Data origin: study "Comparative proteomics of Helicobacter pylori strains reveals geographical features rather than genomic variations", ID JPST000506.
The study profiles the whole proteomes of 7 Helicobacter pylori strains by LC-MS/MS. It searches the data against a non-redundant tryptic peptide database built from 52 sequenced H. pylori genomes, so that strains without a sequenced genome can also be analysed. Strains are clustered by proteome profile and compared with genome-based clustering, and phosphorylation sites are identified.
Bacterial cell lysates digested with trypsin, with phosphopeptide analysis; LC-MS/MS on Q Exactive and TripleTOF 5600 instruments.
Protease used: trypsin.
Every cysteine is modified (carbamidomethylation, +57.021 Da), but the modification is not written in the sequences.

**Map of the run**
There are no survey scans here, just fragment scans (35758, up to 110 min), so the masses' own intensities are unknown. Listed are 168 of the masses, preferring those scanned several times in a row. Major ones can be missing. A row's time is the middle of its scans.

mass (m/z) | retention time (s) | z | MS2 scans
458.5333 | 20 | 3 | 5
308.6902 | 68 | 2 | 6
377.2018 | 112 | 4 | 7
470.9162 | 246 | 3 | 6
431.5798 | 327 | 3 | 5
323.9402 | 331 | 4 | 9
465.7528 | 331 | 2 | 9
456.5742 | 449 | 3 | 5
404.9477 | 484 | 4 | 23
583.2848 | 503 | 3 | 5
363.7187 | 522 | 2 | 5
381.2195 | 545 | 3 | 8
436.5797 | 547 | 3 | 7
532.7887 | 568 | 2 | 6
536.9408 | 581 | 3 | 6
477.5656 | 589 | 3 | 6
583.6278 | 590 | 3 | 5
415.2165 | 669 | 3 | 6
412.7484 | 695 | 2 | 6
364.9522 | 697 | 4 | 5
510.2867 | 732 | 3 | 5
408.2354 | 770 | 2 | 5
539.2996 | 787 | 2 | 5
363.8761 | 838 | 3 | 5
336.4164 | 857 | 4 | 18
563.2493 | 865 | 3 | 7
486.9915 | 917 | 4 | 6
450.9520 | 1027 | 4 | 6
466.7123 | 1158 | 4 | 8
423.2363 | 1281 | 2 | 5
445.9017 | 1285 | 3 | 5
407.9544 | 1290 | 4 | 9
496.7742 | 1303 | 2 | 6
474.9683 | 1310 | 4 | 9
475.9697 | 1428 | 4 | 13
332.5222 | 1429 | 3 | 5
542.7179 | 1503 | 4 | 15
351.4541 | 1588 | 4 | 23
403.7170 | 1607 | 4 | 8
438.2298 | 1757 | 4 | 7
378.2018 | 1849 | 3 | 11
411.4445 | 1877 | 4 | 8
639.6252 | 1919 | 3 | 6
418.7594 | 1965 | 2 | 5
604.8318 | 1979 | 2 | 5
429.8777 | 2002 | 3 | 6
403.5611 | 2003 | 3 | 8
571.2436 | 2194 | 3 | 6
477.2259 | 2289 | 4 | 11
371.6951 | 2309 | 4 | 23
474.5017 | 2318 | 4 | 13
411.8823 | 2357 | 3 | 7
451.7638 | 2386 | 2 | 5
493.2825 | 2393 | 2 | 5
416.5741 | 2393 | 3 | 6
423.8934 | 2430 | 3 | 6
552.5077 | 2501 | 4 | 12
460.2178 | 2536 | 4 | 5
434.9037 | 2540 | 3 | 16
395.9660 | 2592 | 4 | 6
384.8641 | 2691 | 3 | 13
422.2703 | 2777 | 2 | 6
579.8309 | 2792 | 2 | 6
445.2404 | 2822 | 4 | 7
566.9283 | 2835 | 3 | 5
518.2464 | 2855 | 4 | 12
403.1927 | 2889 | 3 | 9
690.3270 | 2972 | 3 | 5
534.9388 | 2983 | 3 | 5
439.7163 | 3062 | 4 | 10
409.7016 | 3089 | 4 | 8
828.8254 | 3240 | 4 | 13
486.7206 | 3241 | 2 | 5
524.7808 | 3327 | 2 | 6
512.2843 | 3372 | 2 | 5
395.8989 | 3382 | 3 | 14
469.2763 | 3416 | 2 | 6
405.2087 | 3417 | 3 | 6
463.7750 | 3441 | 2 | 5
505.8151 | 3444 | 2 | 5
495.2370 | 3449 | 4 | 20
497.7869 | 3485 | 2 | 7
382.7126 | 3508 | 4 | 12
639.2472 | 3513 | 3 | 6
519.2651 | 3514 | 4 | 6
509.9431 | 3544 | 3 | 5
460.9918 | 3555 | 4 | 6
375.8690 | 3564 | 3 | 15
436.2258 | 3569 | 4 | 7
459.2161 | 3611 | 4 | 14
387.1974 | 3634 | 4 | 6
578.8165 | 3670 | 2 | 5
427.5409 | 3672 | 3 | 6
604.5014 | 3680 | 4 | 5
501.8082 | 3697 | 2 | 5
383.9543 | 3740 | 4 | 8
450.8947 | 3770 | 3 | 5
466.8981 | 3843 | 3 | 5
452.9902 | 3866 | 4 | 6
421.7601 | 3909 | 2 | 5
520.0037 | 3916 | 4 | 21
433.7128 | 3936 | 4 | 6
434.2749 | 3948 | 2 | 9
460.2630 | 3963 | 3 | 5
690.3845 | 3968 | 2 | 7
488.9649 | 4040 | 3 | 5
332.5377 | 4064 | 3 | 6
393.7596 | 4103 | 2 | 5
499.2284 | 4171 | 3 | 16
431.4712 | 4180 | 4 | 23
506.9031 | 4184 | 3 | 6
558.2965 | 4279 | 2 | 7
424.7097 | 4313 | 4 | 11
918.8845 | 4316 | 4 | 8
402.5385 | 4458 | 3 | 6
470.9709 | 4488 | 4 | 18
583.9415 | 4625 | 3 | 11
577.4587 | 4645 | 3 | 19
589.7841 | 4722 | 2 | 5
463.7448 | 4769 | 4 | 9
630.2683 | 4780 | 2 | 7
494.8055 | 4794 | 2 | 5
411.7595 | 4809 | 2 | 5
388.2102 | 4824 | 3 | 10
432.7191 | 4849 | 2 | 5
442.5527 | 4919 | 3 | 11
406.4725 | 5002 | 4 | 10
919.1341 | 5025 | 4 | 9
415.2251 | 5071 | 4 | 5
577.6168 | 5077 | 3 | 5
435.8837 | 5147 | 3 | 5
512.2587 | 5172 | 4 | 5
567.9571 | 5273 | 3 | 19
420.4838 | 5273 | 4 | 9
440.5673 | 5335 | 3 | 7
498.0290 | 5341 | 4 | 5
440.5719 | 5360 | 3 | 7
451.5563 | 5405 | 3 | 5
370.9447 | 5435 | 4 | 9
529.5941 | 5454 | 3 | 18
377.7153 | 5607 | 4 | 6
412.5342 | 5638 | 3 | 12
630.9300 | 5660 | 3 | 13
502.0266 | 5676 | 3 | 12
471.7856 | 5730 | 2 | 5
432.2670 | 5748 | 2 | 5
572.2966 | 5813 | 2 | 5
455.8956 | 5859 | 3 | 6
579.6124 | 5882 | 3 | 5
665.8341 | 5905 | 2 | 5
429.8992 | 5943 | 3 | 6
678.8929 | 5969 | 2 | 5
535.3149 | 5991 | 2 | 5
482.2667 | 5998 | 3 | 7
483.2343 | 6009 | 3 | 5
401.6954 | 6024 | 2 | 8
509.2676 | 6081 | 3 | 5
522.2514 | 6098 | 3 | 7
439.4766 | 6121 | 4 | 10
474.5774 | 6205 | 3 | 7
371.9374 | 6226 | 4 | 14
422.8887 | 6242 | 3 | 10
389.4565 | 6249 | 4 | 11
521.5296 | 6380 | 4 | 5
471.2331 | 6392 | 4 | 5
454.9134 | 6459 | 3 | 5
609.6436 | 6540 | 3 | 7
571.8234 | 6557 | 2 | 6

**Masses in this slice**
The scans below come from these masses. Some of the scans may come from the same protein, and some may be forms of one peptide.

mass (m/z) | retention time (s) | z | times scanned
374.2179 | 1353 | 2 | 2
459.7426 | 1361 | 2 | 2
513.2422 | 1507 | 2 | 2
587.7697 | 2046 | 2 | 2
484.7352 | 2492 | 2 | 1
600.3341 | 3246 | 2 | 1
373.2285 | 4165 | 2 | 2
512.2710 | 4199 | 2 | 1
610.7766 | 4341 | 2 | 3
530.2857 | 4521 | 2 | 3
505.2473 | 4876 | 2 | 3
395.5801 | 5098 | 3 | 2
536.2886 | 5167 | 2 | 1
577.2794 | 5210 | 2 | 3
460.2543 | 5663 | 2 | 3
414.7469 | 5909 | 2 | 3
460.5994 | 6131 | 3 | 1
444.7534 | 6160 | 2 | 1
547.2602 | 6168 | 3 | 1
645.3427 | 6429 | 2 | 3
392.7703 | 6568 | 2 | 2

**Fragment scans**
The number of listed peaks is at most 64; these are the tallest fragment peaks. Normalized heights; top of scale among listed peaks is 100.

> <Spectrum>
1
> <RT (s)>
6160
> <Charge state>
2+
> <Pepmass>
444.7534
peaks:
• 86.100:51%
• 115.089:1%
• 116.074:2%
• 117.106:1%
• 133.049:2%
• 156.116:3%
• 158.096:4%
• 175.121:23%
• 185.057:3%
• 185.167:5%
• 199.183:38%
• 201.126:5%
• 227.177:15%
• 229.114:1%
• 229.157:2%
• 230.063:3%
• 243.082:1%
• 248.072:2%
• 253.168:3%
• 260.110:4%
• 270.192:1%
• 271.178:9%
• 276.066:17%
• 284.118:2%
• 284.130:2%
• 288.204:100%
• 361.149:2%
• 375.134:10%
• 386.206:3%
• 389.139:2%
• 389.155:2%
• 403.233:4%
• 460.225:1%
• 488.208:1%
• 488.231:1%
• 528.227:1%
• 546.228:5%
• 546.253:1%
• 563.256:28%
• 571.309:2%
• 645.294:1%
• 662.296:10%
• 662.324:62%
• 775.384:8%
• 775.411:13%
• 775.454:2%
Fragment matches: y1 (175.12), a2 (199.18), b2 (227.18), internal-CD-CO (248.07), internal-VC (260.11), y2-H2O (270.19), y2-NH3 (271.18), internal-CD (276.07), y2 (288.20), internal-VCD (375.13), y3-NH3 (386.21), y3 (403.23), y4-NH3 (546.23), y4 (563.26), y5-NH3 (645.29), y5 (662.32), y6 (775.41)
Suggested sequence: LLVCDIR (prob. 99%)
From: NFACT protein RNA binding domain-containing protein (HPATCC43504_00208, A0AAD1G399)

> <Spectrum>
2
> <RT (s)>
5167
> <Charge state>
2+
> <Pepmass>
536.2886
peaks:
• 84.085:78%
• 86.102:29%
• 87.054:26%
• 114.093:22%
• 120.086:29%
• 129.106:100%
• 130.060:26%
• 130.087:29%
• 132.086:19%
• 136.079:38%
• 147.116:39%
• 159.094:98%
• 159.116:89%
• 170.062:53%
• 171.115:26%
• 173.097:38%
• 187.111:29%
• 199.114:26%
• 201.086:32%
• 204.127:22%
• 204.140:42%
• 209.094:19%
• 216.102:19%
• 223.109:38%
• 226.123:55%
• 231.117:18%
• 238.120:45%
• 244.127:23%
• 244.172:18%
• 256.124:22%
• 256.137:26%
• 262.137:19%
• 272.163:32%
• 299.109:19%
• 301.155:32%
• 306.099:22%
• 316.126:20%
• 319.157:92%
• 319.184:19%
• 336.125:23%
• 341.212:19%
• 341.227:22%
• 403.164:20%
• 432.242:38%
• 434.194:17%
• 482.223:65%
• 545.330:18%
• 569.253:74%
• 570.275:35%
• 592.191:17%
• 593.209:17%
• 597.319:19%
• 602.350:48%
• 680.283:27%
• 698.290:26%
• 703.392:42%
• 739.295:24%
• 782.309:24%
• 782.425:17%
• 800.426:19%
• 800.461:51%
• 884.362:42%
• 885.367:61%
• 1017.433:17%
Fragment matches: y1-NH3 (130.09), y2-NH3 (187.11), b2 (201.09), a3 (244.13), y3-H2O (301.16), y3 (319.16), y4 (432.24), y5 (545.33), y6 (602.35), y7 (703.39), y8 (800.46)
Suggested sequence: EAAPTGLLDGK (prob. 95%)
From: tRNA pseudouridine synthase D (truD, A0ABD7CD55)

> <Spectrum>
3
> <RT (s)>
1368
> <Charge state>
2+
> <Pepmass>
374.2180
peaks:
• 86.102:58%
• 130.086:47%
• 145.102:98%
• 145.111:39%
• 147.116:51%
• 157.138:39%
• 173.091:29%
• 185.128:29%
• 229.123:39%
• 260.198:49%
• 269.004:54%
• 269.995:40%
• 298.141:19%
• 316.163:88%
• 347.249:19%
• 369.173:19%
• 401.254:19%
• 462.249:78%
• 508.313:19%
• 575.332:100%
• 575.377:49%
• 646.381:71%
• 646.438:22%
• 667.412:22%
Fragment matches: y1-NH3 (130.09), b2 (173.09), y2 (260.20), y4 (462.25), y5 (575.33), y6 (646.38)
Suggested sequence: TAIDSLK (prob. 95%)
From: PDZ domain-containing protein (F7218_02155, A0A7K1NZ75)

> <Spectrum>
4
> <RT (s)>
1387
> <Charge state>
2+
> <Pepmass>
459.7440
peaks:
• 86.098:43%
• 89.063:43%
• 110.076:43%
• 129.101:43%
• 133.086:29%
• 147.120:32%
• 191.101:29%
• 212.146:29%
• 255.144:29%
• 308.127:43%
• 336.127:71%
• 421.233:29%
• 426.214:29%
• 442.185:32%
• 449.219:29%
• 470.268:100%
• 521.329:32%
Fragment matches: imm L/I (86.10), y2-NH3 (255.14), b3 (336.13), b4 (449.22), y4 (470.27)
Suggested sequence: (pyro)-QSHLPTPR (prob. 85%)
From: Plasminogen-binding protein PgbA (pgbA, Q9ZLW8)

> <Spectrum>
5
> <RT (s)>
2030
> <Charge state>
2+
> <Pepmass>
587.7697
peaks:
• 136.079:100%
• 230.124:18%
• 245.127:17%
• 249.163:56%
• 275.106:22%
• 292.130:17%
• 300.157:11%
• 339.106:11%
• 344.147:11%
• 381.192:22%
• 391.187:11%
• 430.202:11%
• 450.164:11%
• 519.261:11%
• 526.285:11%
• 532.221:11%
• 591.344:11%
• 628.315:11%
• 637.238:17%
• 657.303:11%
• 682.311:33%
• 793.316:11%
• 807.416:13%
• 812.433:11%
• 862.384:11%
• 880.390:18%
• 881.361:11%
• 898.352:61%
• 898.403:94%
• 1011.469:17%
Fragment matches: y2-NH3 (245.13), a2 (249.16), y3 (391.19), y4 (519.26), y5 (682.31), y7-H2O (880.39), y7-NH3 (881.36), y7 (898.40), y8 (1011.47)
Suggested sequence: YLSEYQESR (prob. 99%)
From: Uroporphyrinogen decarboxylase (hemE, O25325)

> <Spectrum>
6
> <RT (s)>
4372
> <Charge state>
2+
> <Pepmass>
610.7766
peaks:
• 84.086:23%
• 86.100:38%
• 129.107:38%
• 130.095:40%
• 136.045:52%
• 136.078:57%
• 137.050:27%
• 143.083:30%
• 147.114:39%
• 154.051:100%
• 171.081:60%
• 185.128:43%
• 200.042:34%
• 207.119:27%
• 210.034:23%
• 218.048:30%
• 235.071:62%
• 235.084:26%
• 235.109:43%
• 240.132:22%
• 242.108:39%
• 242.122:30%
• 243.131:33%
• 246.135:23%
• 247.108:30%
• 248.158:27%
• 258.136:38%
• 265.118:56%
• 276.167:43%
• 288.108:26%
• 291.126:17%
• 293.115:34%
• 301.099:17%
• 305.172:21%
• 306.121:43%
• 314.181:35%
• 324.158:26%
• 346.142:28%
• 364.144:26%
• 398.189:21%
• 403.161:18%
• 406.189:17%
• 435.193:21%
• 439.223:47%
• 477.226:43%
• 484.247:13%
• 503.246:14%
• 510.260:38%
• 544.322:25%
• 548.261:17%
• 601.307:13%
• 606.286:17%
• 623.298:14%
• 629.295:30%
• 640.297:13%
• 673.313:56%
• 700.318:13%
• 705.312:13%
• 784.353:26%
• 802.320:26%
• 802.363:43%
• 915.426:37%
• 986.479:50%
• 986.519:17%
Fragment matches: imm Y (136.08), y1 (147.11), b2 (235.07), y3 (439.22), y4 (510.26), y5 (673.31), y6-H2O (784.35), y6 (802.36), y8 (986.48)
Suggested sequence: SM(ox)ALEYAYEK (prob. 99%)
From: Protein GrpE (grpE, A0AAE7DTC8)

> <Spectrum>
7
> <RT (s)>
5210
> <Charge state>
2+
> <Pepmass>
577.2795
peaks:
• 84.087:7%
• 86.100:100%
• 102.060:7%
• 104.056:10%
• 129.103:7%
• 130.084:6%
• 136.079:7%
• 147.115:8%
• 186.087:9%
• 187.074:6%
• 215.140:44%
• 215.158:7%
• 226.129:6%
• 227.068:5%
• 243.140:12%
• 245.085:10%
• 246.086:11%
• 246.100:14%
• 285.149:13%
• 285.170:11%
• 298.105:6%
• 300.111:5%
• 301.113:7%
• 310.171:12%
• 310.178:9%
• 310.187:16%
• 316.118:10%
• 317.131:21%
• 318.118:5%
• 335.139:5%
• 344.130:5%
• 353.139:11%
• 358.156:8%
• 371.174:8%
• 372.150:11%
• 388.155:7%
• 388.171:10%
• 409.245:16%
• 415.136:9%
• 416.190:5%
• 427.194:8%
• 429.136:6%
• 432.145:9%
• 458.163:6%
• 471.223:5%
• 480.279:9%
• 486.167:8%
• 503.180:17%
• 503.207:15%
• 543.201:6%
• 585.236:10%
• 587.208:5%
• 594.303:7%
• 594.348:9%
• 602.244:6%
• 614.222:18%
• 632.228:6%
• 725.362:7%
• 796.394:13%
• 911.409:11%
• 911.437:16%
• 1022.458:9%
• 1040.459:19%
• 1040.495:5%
Fragment matches: y1-H2O (129.10), y1-NH3 (130.08), imm Y (136.08), y1 (147.12), a2 (215.14), y2 (310.18), b3 (358.16), y3 (409.25), y4 (480.28), y6 (725.36), y7 (796.39), y8 (911.44), y9-H2O (1022.46), y9 (1040.46)
Suggested sequence: IEDAMNAVYK (prob. 99%)
From: Glycolate oxidase subunit GlcD (glcD, A0ABD7CBK1)

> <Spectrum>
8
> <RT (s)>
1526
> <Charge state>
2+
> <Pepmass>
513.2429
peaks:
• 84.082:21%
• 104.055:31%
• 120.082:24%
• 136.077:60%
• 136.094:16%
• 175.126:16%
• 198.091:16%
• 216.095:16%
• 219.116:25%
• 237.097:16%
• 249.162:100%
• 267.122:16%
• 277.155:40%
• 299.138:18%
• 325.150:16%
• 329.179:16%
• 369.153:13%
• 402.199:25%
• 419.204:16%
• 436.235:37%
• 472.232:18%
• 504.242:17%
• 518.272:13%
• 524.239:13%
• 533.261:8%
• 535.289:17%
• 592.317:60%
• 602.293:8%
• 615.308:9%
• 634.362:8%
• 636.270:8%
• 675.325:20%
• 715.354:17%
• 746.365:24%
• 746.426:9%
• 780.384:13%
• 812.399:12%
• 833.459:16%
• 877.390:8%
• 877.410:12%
Fragment matches: imm M (104.06), imm F (120.08), b2-H2O (198.09), b2 (216.10), y3-NH3 (419.20), y3 (436.24), precursor-H2O(2+) (504.24), y4-NH3 (518.27), y4 (535.29), y5 (592.32)
Suggested sequence: QSAM(ox)GVFNR (prob. 98%)
From: a variant or close relative of Glycolate oxidase subunit GlcD (glcD, A0ABD7CBK1)

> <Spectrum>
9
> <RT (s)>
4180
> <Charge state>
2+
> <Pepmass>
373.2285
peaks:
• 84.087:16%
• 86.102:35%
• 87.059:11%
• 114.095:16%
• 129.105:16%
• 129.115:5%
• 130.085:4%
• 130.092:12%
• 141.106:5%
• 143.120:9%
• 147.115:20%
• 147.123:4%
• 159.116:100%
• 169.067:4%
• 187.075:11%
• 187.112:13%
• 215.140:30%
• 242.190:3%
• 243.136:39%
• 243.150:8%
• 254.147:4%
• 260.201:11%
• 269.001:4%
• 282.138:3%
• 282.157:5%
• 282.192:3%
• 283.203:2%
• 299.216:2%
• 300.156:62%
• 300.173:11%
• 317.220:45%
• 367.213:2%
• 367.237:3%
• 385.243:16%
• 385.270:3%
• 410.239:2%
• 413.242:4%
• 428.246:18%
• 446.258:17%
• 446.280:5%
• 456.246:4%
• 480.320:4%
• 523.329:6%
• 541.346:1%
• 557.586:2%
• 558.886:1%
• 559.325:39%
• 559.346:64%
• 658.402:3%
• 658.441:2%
Fragment matches: y1-NH3 (130.09), y1 (147.12), a2 (159.12), y2 (260.20), internal-LEG (300.16), y3 (317.22), internal-LEGL (413.24), y4-H2O (428.25), y4 (446.26), y5 (559.35), y6 (658.40)
Suggested sequence: SVLEGLK (prob. 60%); or SVLEGIK (prob. 35%)
From: a variant or close relative of PDZ domain-containing protein (F7218_02155, A0A7K1NZ75)

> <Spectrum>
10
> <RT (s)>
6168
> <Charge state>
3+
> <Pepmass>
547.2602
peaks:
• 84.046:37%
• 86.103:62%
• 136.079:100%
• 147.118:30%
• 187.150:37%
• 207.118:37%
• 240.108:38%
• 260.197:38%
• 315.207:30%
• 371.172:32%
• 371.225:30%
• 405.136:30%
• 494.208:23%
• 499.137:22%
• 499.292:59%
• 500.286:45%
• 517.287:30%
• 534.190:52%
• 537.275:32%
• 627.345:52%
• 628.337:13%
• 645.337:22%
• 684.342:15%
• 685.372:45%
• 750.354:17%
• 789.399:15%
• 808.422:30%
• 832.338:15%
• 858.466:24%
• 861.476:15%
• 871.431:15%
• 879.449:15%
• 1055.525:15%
Fragment matches: y2 (260.20), y3-H2O (371.23), b3 (405.14), y4-H2O (499.29), b4 (534.19), y5-H2O (627.35), y5-NH3 (628.34), y6 (808.42), b7 (832.34), y7 (879.45)
Suggested sequence: M(ox)QEELNAYQQEIK (prob. 90%)
From: Uncharacterized protein (HK440_03245, A0AAE7AQI6)

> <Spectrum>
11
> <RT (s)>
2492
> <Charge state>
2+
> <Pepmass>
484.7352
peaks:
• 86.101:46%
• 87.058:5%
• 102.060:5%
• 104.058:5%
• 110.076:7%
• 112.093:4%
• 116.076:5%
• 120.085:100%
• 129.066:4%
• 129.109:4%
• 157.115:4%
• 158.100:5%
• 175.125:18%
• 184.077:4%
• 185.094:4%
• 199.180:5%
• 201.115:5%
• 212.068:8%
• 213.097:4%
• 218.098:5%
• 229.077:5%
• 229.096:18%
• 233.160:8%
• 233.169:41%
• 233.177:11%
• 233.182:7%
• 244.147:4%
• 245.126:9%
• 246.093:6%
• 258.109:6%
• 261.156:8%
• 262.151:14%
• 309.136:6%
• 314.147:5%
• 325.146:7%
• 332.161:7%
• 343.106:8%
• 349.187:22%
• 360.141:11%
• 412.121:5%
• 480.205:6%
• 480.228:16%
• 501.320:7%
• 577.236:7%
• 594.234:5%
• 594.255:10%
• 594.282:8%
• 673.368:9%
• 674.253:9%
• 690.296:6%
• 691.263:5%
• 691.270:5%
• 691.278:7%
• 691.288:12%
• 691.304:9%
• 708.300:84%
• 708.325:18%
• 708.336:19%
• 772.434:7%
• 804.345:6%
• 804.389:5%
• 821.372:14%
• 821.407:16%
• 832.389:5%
Fragment matches: a2 (233.17), y2-NH3 (245.13), b2 (261.16), y2 (262.15), y3-NH3 (332.16), y3 (349.19), y4 (480.23), y5-NH3 (577.24), y5 (594.26), b6-NH3 (690.30), y6-NH3 (691.29), y6 (708.30), y7 (821.41)
Suggested sequence: FLNNMSSR (prob. 99%)
From: Flagellar motor switch protein FliG (fliG, A0A7K1NYP5)

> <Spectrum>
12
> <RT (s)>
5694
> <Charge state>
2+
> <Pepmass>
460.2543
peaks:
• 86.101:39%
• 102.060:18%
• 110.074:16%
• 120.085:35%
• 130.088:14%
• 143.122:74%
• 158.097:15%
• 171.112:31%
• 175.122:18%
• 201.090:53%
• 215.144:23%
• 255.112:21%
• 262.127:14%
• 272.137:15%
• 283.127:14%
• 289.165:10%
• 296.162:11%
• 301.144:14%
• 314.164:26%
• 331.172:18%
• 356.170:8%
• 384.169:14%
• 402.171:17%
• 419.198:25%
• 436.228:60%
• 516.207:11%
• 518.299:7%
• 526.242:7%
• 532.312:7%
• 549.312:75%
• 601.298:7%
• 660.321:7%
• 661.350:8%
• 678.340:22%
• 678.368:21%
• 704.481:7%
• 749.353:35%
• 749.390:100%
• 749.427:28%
Fragment matches: b2 (171.11), y1 (175.12), y2-NH3 (272.14), y2 (289.17), y5-NH3(2+) (331.17), y3-NH3 (419.20), y3 (436.23), y4 (549.31), y5 (678.37), y6 (749.39)
Suggested sequence: AVAEIFNR (prob. 99%)
From: Flagellar motor switch protein FliG (fliG, A0A7K1NYP5)

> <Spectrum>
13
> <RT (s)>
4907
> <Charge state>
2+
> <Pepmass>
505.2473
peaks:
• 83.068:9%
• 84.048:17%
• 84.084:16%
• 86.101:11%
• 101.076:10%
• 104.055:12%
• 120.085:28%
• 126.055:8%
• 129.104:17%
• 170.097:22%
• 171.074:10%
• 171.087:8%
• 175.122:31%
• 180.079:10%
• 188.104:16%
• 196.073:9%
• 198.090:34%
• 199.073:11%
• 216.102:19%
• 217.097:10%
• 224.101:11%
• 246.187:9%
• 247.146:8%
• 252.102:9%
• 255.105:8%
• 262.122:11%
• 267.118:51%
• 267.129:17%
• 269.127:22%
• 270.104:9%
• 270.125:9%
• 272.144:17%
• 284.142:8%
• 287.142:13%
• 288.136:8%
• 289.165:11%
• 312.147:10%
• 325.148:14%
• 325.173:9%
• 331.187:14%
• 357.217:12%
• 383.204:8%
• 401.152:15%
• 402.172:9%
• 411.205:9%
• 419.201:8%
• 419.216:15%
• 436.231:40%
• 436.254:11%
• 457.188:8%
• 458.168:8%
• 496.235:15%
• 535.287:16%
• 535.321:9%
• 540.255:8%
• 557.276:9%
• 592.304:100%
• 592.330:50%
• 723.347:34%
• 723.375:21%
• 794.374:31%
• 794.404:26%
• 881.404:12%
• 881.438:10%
Against scan 8, this peptide measures about 15.99 Da lighter. Shared peaks include that scan's b2, y3 and y5.
Fragment matches: imm M (104.06), imm F (120.09), y1 (175.12), a2 (188.10), b2-H2O (198.09), b2-NH3 (199.07), b2 (216.10), b3-H2O (269.13), b3-NH3 (270.10), b3 (287.14), y2 (289.17), b4-NH3 (401.15), y3-NH3 (419.20), y3 (436.23), b5-H2O (457.19), b5-NH3 (458.17), precursor-H2O(2+) (496.24), y5 (592.33), y6 (723.35), y7 (794.40), y8 (881.44)
Suggested sequence: QSAMGVFNR (prob. 99%)
From: a variant or close relative of Glycolate oxidase subunit GlcD (glcD, A0ABD7CBK1)

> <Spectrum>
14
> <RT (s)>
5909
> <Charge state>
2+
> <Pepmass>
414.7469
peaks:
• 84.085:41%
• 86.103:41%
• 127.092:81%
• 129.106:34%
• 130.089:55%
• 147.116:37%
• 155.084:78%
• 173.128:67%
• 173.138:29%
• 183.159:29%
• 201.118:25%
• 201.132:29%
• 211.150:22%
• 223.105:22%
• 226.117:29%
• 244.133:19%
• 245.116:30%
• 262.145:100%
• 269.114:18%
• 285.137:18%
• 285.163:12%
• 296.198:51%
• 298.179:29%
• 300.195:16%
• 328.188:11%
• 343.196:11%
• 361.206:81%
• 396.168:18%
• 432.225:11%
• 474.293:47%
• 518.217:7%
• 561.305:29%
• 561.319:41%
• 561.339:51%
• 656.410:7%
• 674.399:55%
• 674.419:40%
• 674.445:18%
Fragment matches: y1-NH3 (130.09), b2 (155.08), y2-H2O (244.13), y2-NH3 (245.12), y2 (262.15), internal-LVD (328.19), y3-H2O (343.20), y3 (361.21), y4 (474.29), y5 (561.32), y6-H2O (656.41), y6 (674.40)
Suggested sequence: GPLSLVDK (prob. 99%)
From: NFACT protein RNA binding domain-containing protein (HPATCC43504_00208, A0AAD1G399)

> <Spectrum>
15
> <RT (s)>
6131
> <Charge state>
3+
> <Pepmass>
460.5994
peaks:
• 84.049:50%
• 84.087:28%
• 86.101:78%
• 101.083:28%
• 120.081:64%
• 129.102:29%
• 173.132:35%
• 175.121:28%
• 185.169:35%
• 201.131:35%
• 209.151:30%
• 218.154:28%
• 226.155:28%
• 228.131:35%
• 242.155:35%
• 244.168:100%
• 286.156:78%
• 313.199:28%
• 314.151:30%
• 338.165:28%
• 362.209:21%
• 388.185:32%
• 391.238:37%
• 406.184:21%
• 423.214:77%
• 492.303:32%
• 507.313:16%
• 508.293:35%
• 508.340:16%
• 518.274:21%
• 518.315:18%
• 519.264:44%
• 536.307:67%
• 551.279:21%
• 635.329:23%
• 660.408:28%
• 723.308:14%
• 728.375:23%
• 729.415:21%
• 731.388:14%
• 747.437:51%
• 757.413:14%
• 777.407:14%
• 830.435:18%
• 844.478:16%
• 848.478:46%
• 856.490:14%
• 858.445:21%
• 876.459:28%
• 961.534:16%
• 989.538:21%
Fragment matches: imm F (120.08), y1-H2O (129.10), y2-H2O (226.16), y2 (244.17), b2 (286.16), y3 (391.24), b3-NH3 (406.18), b3 (423.21), b4-H2O (518.27), b4-NH3 (519.26), y6 (660.41), y7-H2O (729.42), y7 (747.44), b7 (777.41), y8 (844.48), a8 (848.48), b8-H2O (858.45), b8 (876.46), b9 (989.54)
Suggested sequence: ERHLPSGVIFPK (prob. 99%)
From: Glycolate oxidase subunit GlcD (glcD, A0ABD7CBK1)

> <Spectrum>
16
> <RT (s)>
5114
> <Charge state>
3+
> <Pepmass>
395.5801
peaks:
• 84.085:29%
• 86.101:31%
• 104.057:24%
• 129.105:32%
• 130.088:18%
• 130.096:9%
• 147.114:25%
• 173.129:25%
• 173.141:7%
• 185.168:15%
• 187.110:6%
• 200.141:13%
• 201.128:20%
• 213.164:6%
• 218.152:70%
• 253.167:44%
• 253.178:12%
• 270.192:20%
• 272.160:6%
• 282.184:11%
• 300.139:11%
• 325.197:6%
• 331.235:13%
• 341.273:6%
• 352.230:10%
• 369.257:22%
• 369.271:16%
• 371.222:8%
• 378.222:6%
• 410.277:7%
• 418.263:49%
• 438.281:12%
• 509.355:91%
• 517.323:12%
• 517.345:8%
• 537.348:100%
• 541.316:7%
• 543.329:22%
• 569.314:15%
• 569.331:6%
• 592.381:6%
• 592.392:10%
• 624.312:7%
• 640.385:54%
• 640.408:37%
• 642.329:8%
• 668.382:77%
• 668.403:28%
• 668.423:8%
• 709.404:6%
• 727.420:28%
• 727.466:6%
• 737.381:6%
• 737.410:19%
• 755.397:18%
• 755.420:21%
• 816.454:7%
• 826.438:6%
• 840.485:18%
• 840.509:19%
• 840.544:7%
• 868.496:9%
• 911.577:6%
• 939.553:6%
Fragment matches: y1-NH3 (130.09), y1 (147.11), a2 (185.17), y2 (218.15), internal-SIA (272.16), internal-PAM (300.14), internal-RPA (325.20), y3 (331.24), b3-NH3 (352.23), b3 (369.26), y4 (418.26), internal-LRPA (438.28), a5 (509.36), y5 (517.32), b5 (537.35), y10(2+) (543.33), b6 (668.38), y8 (816.45)
Suggested sequence: VLRPAMVSIAK (prob. 99%)
From: Protein GrpE (grpE, A0AAE7DTC8)

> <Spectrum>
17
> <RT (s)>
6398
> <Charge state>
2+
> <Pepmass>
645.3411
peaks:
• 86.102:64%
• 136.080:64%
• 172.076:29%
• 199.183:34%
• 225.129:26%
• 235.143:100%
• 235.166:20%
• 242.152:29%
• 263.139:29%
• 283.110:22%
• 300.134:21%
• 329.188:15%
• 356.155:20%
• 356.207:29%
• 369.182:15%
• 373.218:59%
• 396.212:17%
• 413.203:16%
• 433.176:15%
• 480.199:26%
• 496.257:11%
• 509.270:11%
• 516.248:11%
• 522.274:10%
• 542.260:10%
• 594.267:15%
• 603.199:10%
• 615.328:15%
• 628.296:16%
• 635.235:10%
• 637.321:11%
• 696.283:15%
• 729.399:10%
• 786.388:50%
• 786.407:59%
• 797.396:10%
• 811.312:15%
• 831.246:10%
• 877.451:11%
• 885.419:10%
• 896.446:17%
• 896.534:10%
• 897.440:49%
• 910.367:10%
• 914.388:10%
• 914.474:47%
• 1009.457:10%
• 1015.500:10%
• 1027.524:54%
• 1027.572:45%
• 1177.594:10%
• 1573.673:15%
Fragment matches: a2 (235.14), b2 (263.14), internal-QGN (300.13), y3 (373.22), y6 (729.40), y7 (786.41), y8-H2O (896.45), y8-NH3 (897.44), y8 (914.47), y9 (1027.57)
Suggested sequence: YVLQGNLEPTR (prob. 99%)
From: Uroporphyrinogen decarboxylase (hemE, O25325)

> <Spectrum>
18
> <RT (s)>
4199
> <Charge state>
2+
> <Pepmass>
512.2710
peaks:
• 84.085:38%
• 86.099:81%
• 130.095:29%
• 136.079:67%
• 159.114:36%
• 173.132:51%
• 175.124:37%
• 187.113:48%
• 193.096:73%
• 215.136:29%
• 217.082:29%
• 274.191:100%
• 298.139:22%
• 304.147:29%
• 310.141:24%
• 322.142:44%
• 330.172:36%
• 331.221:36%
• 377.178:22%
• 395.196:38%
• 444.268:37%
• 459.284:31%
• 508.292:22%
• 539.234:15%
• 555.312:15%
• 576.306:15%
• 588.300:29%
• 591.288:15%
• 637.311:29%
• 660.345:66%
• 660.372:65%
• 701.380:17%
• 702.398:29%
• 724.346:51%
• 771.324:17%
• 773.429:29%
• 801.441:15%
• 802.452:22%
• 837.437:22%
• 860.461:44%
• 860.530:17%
Fragment matches: a2 (159.11), y3-H2O (377.18), y3 (395.20), y5 (637.31), y6 (724.35), y7 (837.44)
Suggested sequence: VSISEIM(ox)TK (prob. 90%)
From: a variant or close relative of PDZ domain-containing protein (F7218_02155, A0A7K1NZ75)

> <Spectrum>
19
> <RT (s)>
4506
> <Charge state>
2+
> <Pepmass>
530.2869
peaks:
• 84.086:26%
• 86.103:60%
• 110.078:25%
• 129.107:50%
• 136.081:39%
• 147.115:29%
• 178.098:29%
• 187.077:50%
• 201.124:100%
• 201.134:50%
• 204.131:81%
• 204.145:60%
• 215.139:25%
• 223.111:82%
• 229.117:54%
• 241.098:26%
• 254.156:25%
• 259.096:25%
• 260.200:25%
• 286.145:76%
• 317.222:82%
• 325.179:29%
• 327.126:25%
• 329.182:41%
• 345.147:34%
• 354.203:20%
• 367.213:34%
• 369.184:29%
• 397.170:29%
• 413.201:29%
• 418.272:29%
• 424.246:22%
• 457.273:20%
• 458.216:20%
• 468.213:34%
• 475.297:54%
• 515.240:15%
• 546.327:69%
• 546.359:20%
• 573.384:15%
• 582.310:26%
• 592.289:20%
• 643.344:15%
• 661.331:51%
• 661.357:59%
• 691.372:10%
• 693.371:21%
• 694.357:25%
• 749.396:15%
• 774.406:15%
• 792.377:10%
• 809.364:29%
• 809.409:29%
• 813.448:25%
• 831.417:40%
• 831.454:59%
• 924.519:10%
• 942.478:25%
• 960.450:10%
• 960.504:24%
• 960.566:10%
Fragment matches: y1 (147.12), a2 (201.12), y2 (204.13), b2 (229.12), b3 (286.15), y3 (317.22), internal-GTLG (329.18), y4 (418.27), y5-H2O (457.27), y5 (475.30), y6 (546.33), y7-H2O (643.34), y7 (661.36), y9-H2O (813.45), y9 (831.45), y10-H2O (942.48), y10 (960.50)
Suggested sequence: VEGIDAGTLGK (prob. 99%)
From: Plasminogen-binding protein PgbA (pgbA, Q9ZLW8)

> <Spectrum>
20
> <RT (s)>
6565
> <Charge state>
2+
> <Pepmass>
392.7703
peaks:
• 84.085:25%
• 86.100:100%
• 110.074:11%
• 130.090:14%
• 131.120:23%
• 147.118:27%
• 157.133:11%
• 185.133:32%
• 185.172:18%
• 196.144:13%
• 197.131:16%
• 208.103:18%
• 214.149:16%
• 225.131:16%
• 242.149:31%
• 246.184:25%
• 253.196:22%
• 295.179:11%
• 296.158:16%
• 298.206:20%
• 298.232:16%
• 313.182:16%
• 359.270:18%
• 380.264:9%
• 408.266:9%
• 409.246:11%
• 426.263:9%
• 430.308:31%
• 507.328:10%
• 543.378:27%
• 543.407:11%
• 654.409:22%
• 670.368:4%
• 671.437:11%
Fragment matches: b2 (242.15), y2 (246.18), y3 (359.27), b4-H2O (408.27), b4-NH3 (409.25), b4 (426.26), y4 (430.31), y5 (543.38), y6-NH3 (654.41), y6 (671.44)
Suggested sequence: IQIALVK (prob. 99%)
From: SsrA-binding protein (smpB, O25985)

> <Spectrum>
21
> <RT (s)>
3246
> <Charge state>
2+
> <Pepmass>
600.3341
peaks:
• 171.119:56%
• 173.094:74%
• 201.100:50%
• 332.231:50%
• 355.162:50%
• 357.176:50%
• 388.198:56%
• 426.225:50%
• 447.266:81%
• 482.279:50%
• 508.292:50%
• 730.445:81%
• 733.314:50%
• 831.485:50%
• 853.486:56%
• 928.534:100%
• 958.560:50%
Compared with scan 2, the neutral mass is about 128.09 Da heavier. Shifted by that mass: that scan's y6 to 730.45 (y7 here), y7 to 831.49 (y8 here), y8 to 928.53 (y9 here).
Fragment matches: a2 (173.09), y3 (332.23), y7 (730.45), y8 (831.49), y9 (928.53)
Suggested sequence: EAAPTGLLDGKK (prob. 90%)
From: tRNA pseudouridine synthase D (truD, A0ABD7CD55)

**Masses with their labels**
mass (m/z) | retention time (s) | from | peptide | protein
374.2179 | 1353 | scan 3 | TAIDSLK | PDZ domain-containing protein (A0A7K1NZ75)
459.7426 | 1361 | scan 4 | (pyro)-QSHLPTPR | pgbA
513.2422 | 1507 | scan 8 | QSAM(ox)GVFNR | a variant or close relative of glcD
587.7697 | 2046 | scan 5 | YLSEYQESR | hemE
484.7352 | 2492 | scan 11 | FLNNMSSR | fliG
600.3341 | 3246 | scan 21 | EAAPTGLLDGKK | truD
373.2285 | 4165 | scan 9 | SVLEGLK (I or L uncertain) | a variant or close relative of PDZ domain-containing protein (A0A7K1NZ75)
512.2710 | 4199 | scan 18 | VSISEIM(ox)TK | a variant or close relative of PDZ domain-containing protein (A0A7K1NZ75)
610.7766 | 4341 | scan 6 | SM(ox)ALEYAYEK | grpE
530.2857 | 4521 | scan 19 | VEGIDAGTLGK | pgbA
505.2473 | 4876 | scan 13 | QSAMGVFNR | a variant or close relative of glcD
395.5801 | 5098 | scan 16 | VLRPAMVSIAK | grpE
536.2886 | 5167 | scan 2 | EAAPTGLLDGK | truD
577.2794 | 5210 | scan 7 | IEDAMNAVYK | glcD
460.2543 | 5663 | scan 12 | AVAEIFNR | fliG
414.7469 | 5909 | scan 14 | GPLSLVDK | NFACT protein RNA binding domain-containing protein (A0AAD1G399)
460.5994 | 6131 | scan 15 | ERHLPSGVIFPK | glcD
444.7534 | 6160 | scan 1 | LLVCDIR | NFACT protein RNA binding domain-containing protein (A0AAD1G399)
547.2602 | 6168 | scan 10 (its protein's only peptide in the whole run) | M(ox)QEELNAYQQEIK | Uncharacterized protein (A0AAE7AQI6) (rests on one peptide)
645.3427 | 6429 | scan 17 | YVLQGNLEPTR | hemE
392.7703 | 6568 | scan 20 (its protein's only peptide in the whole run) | IQIALVK | smpB (rests on one peptide)

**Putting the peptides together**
- Scans 1 and 14: 2 peptides of NFACT protein RNA binding domain-containing protein (HPATCC43504_00208, A0AAD1G399). These scans cover residues 60-66 and 292-299 of its 350 residues.
- Scans 2 and 21: 2 peptides of tRNA pseudouridine synthase D (truD, A0ABD7CD55). These scans cover residues 289-300 of its 381 residues.
- Scans 3, 9 and 18: 3 peptides of PDZ domain-containing protein (F7218_02155, A0A7K1NZ75) or of its close relatives.
- Scans 4 and 19: 2 peptides of Plasminogen-binding protein PgbA (pgbA, Q9ZLW8). These scans cover residues 90-97 and 209-219 of its 450 residues.
- Scans 5 and 17: 2 peptides of Uroporphyrinogen decarboxylase (hemE, O25325). These scans cover residues 26-34 and 276-286 of its 339 residues.
- Scans 6 and 16: 2 peptides of Protein GrpE (grpE, A0AAE7DTC8). These scans cover residues 78-87 and 179-189 of its 191 residues.
- Scans 7, 8, 13 and 15: 3 peptides of Glycolate oxidase subunit GlcD (glcD, A0ABD7CBK1) or of its close relatives.
- Scans 11 and 12: 2 peptides of Flagellar motor switch protein FliG (fliG, A0A7K1NYP5). These scans cover residues 210-217 and 286-293 of its 343 residues.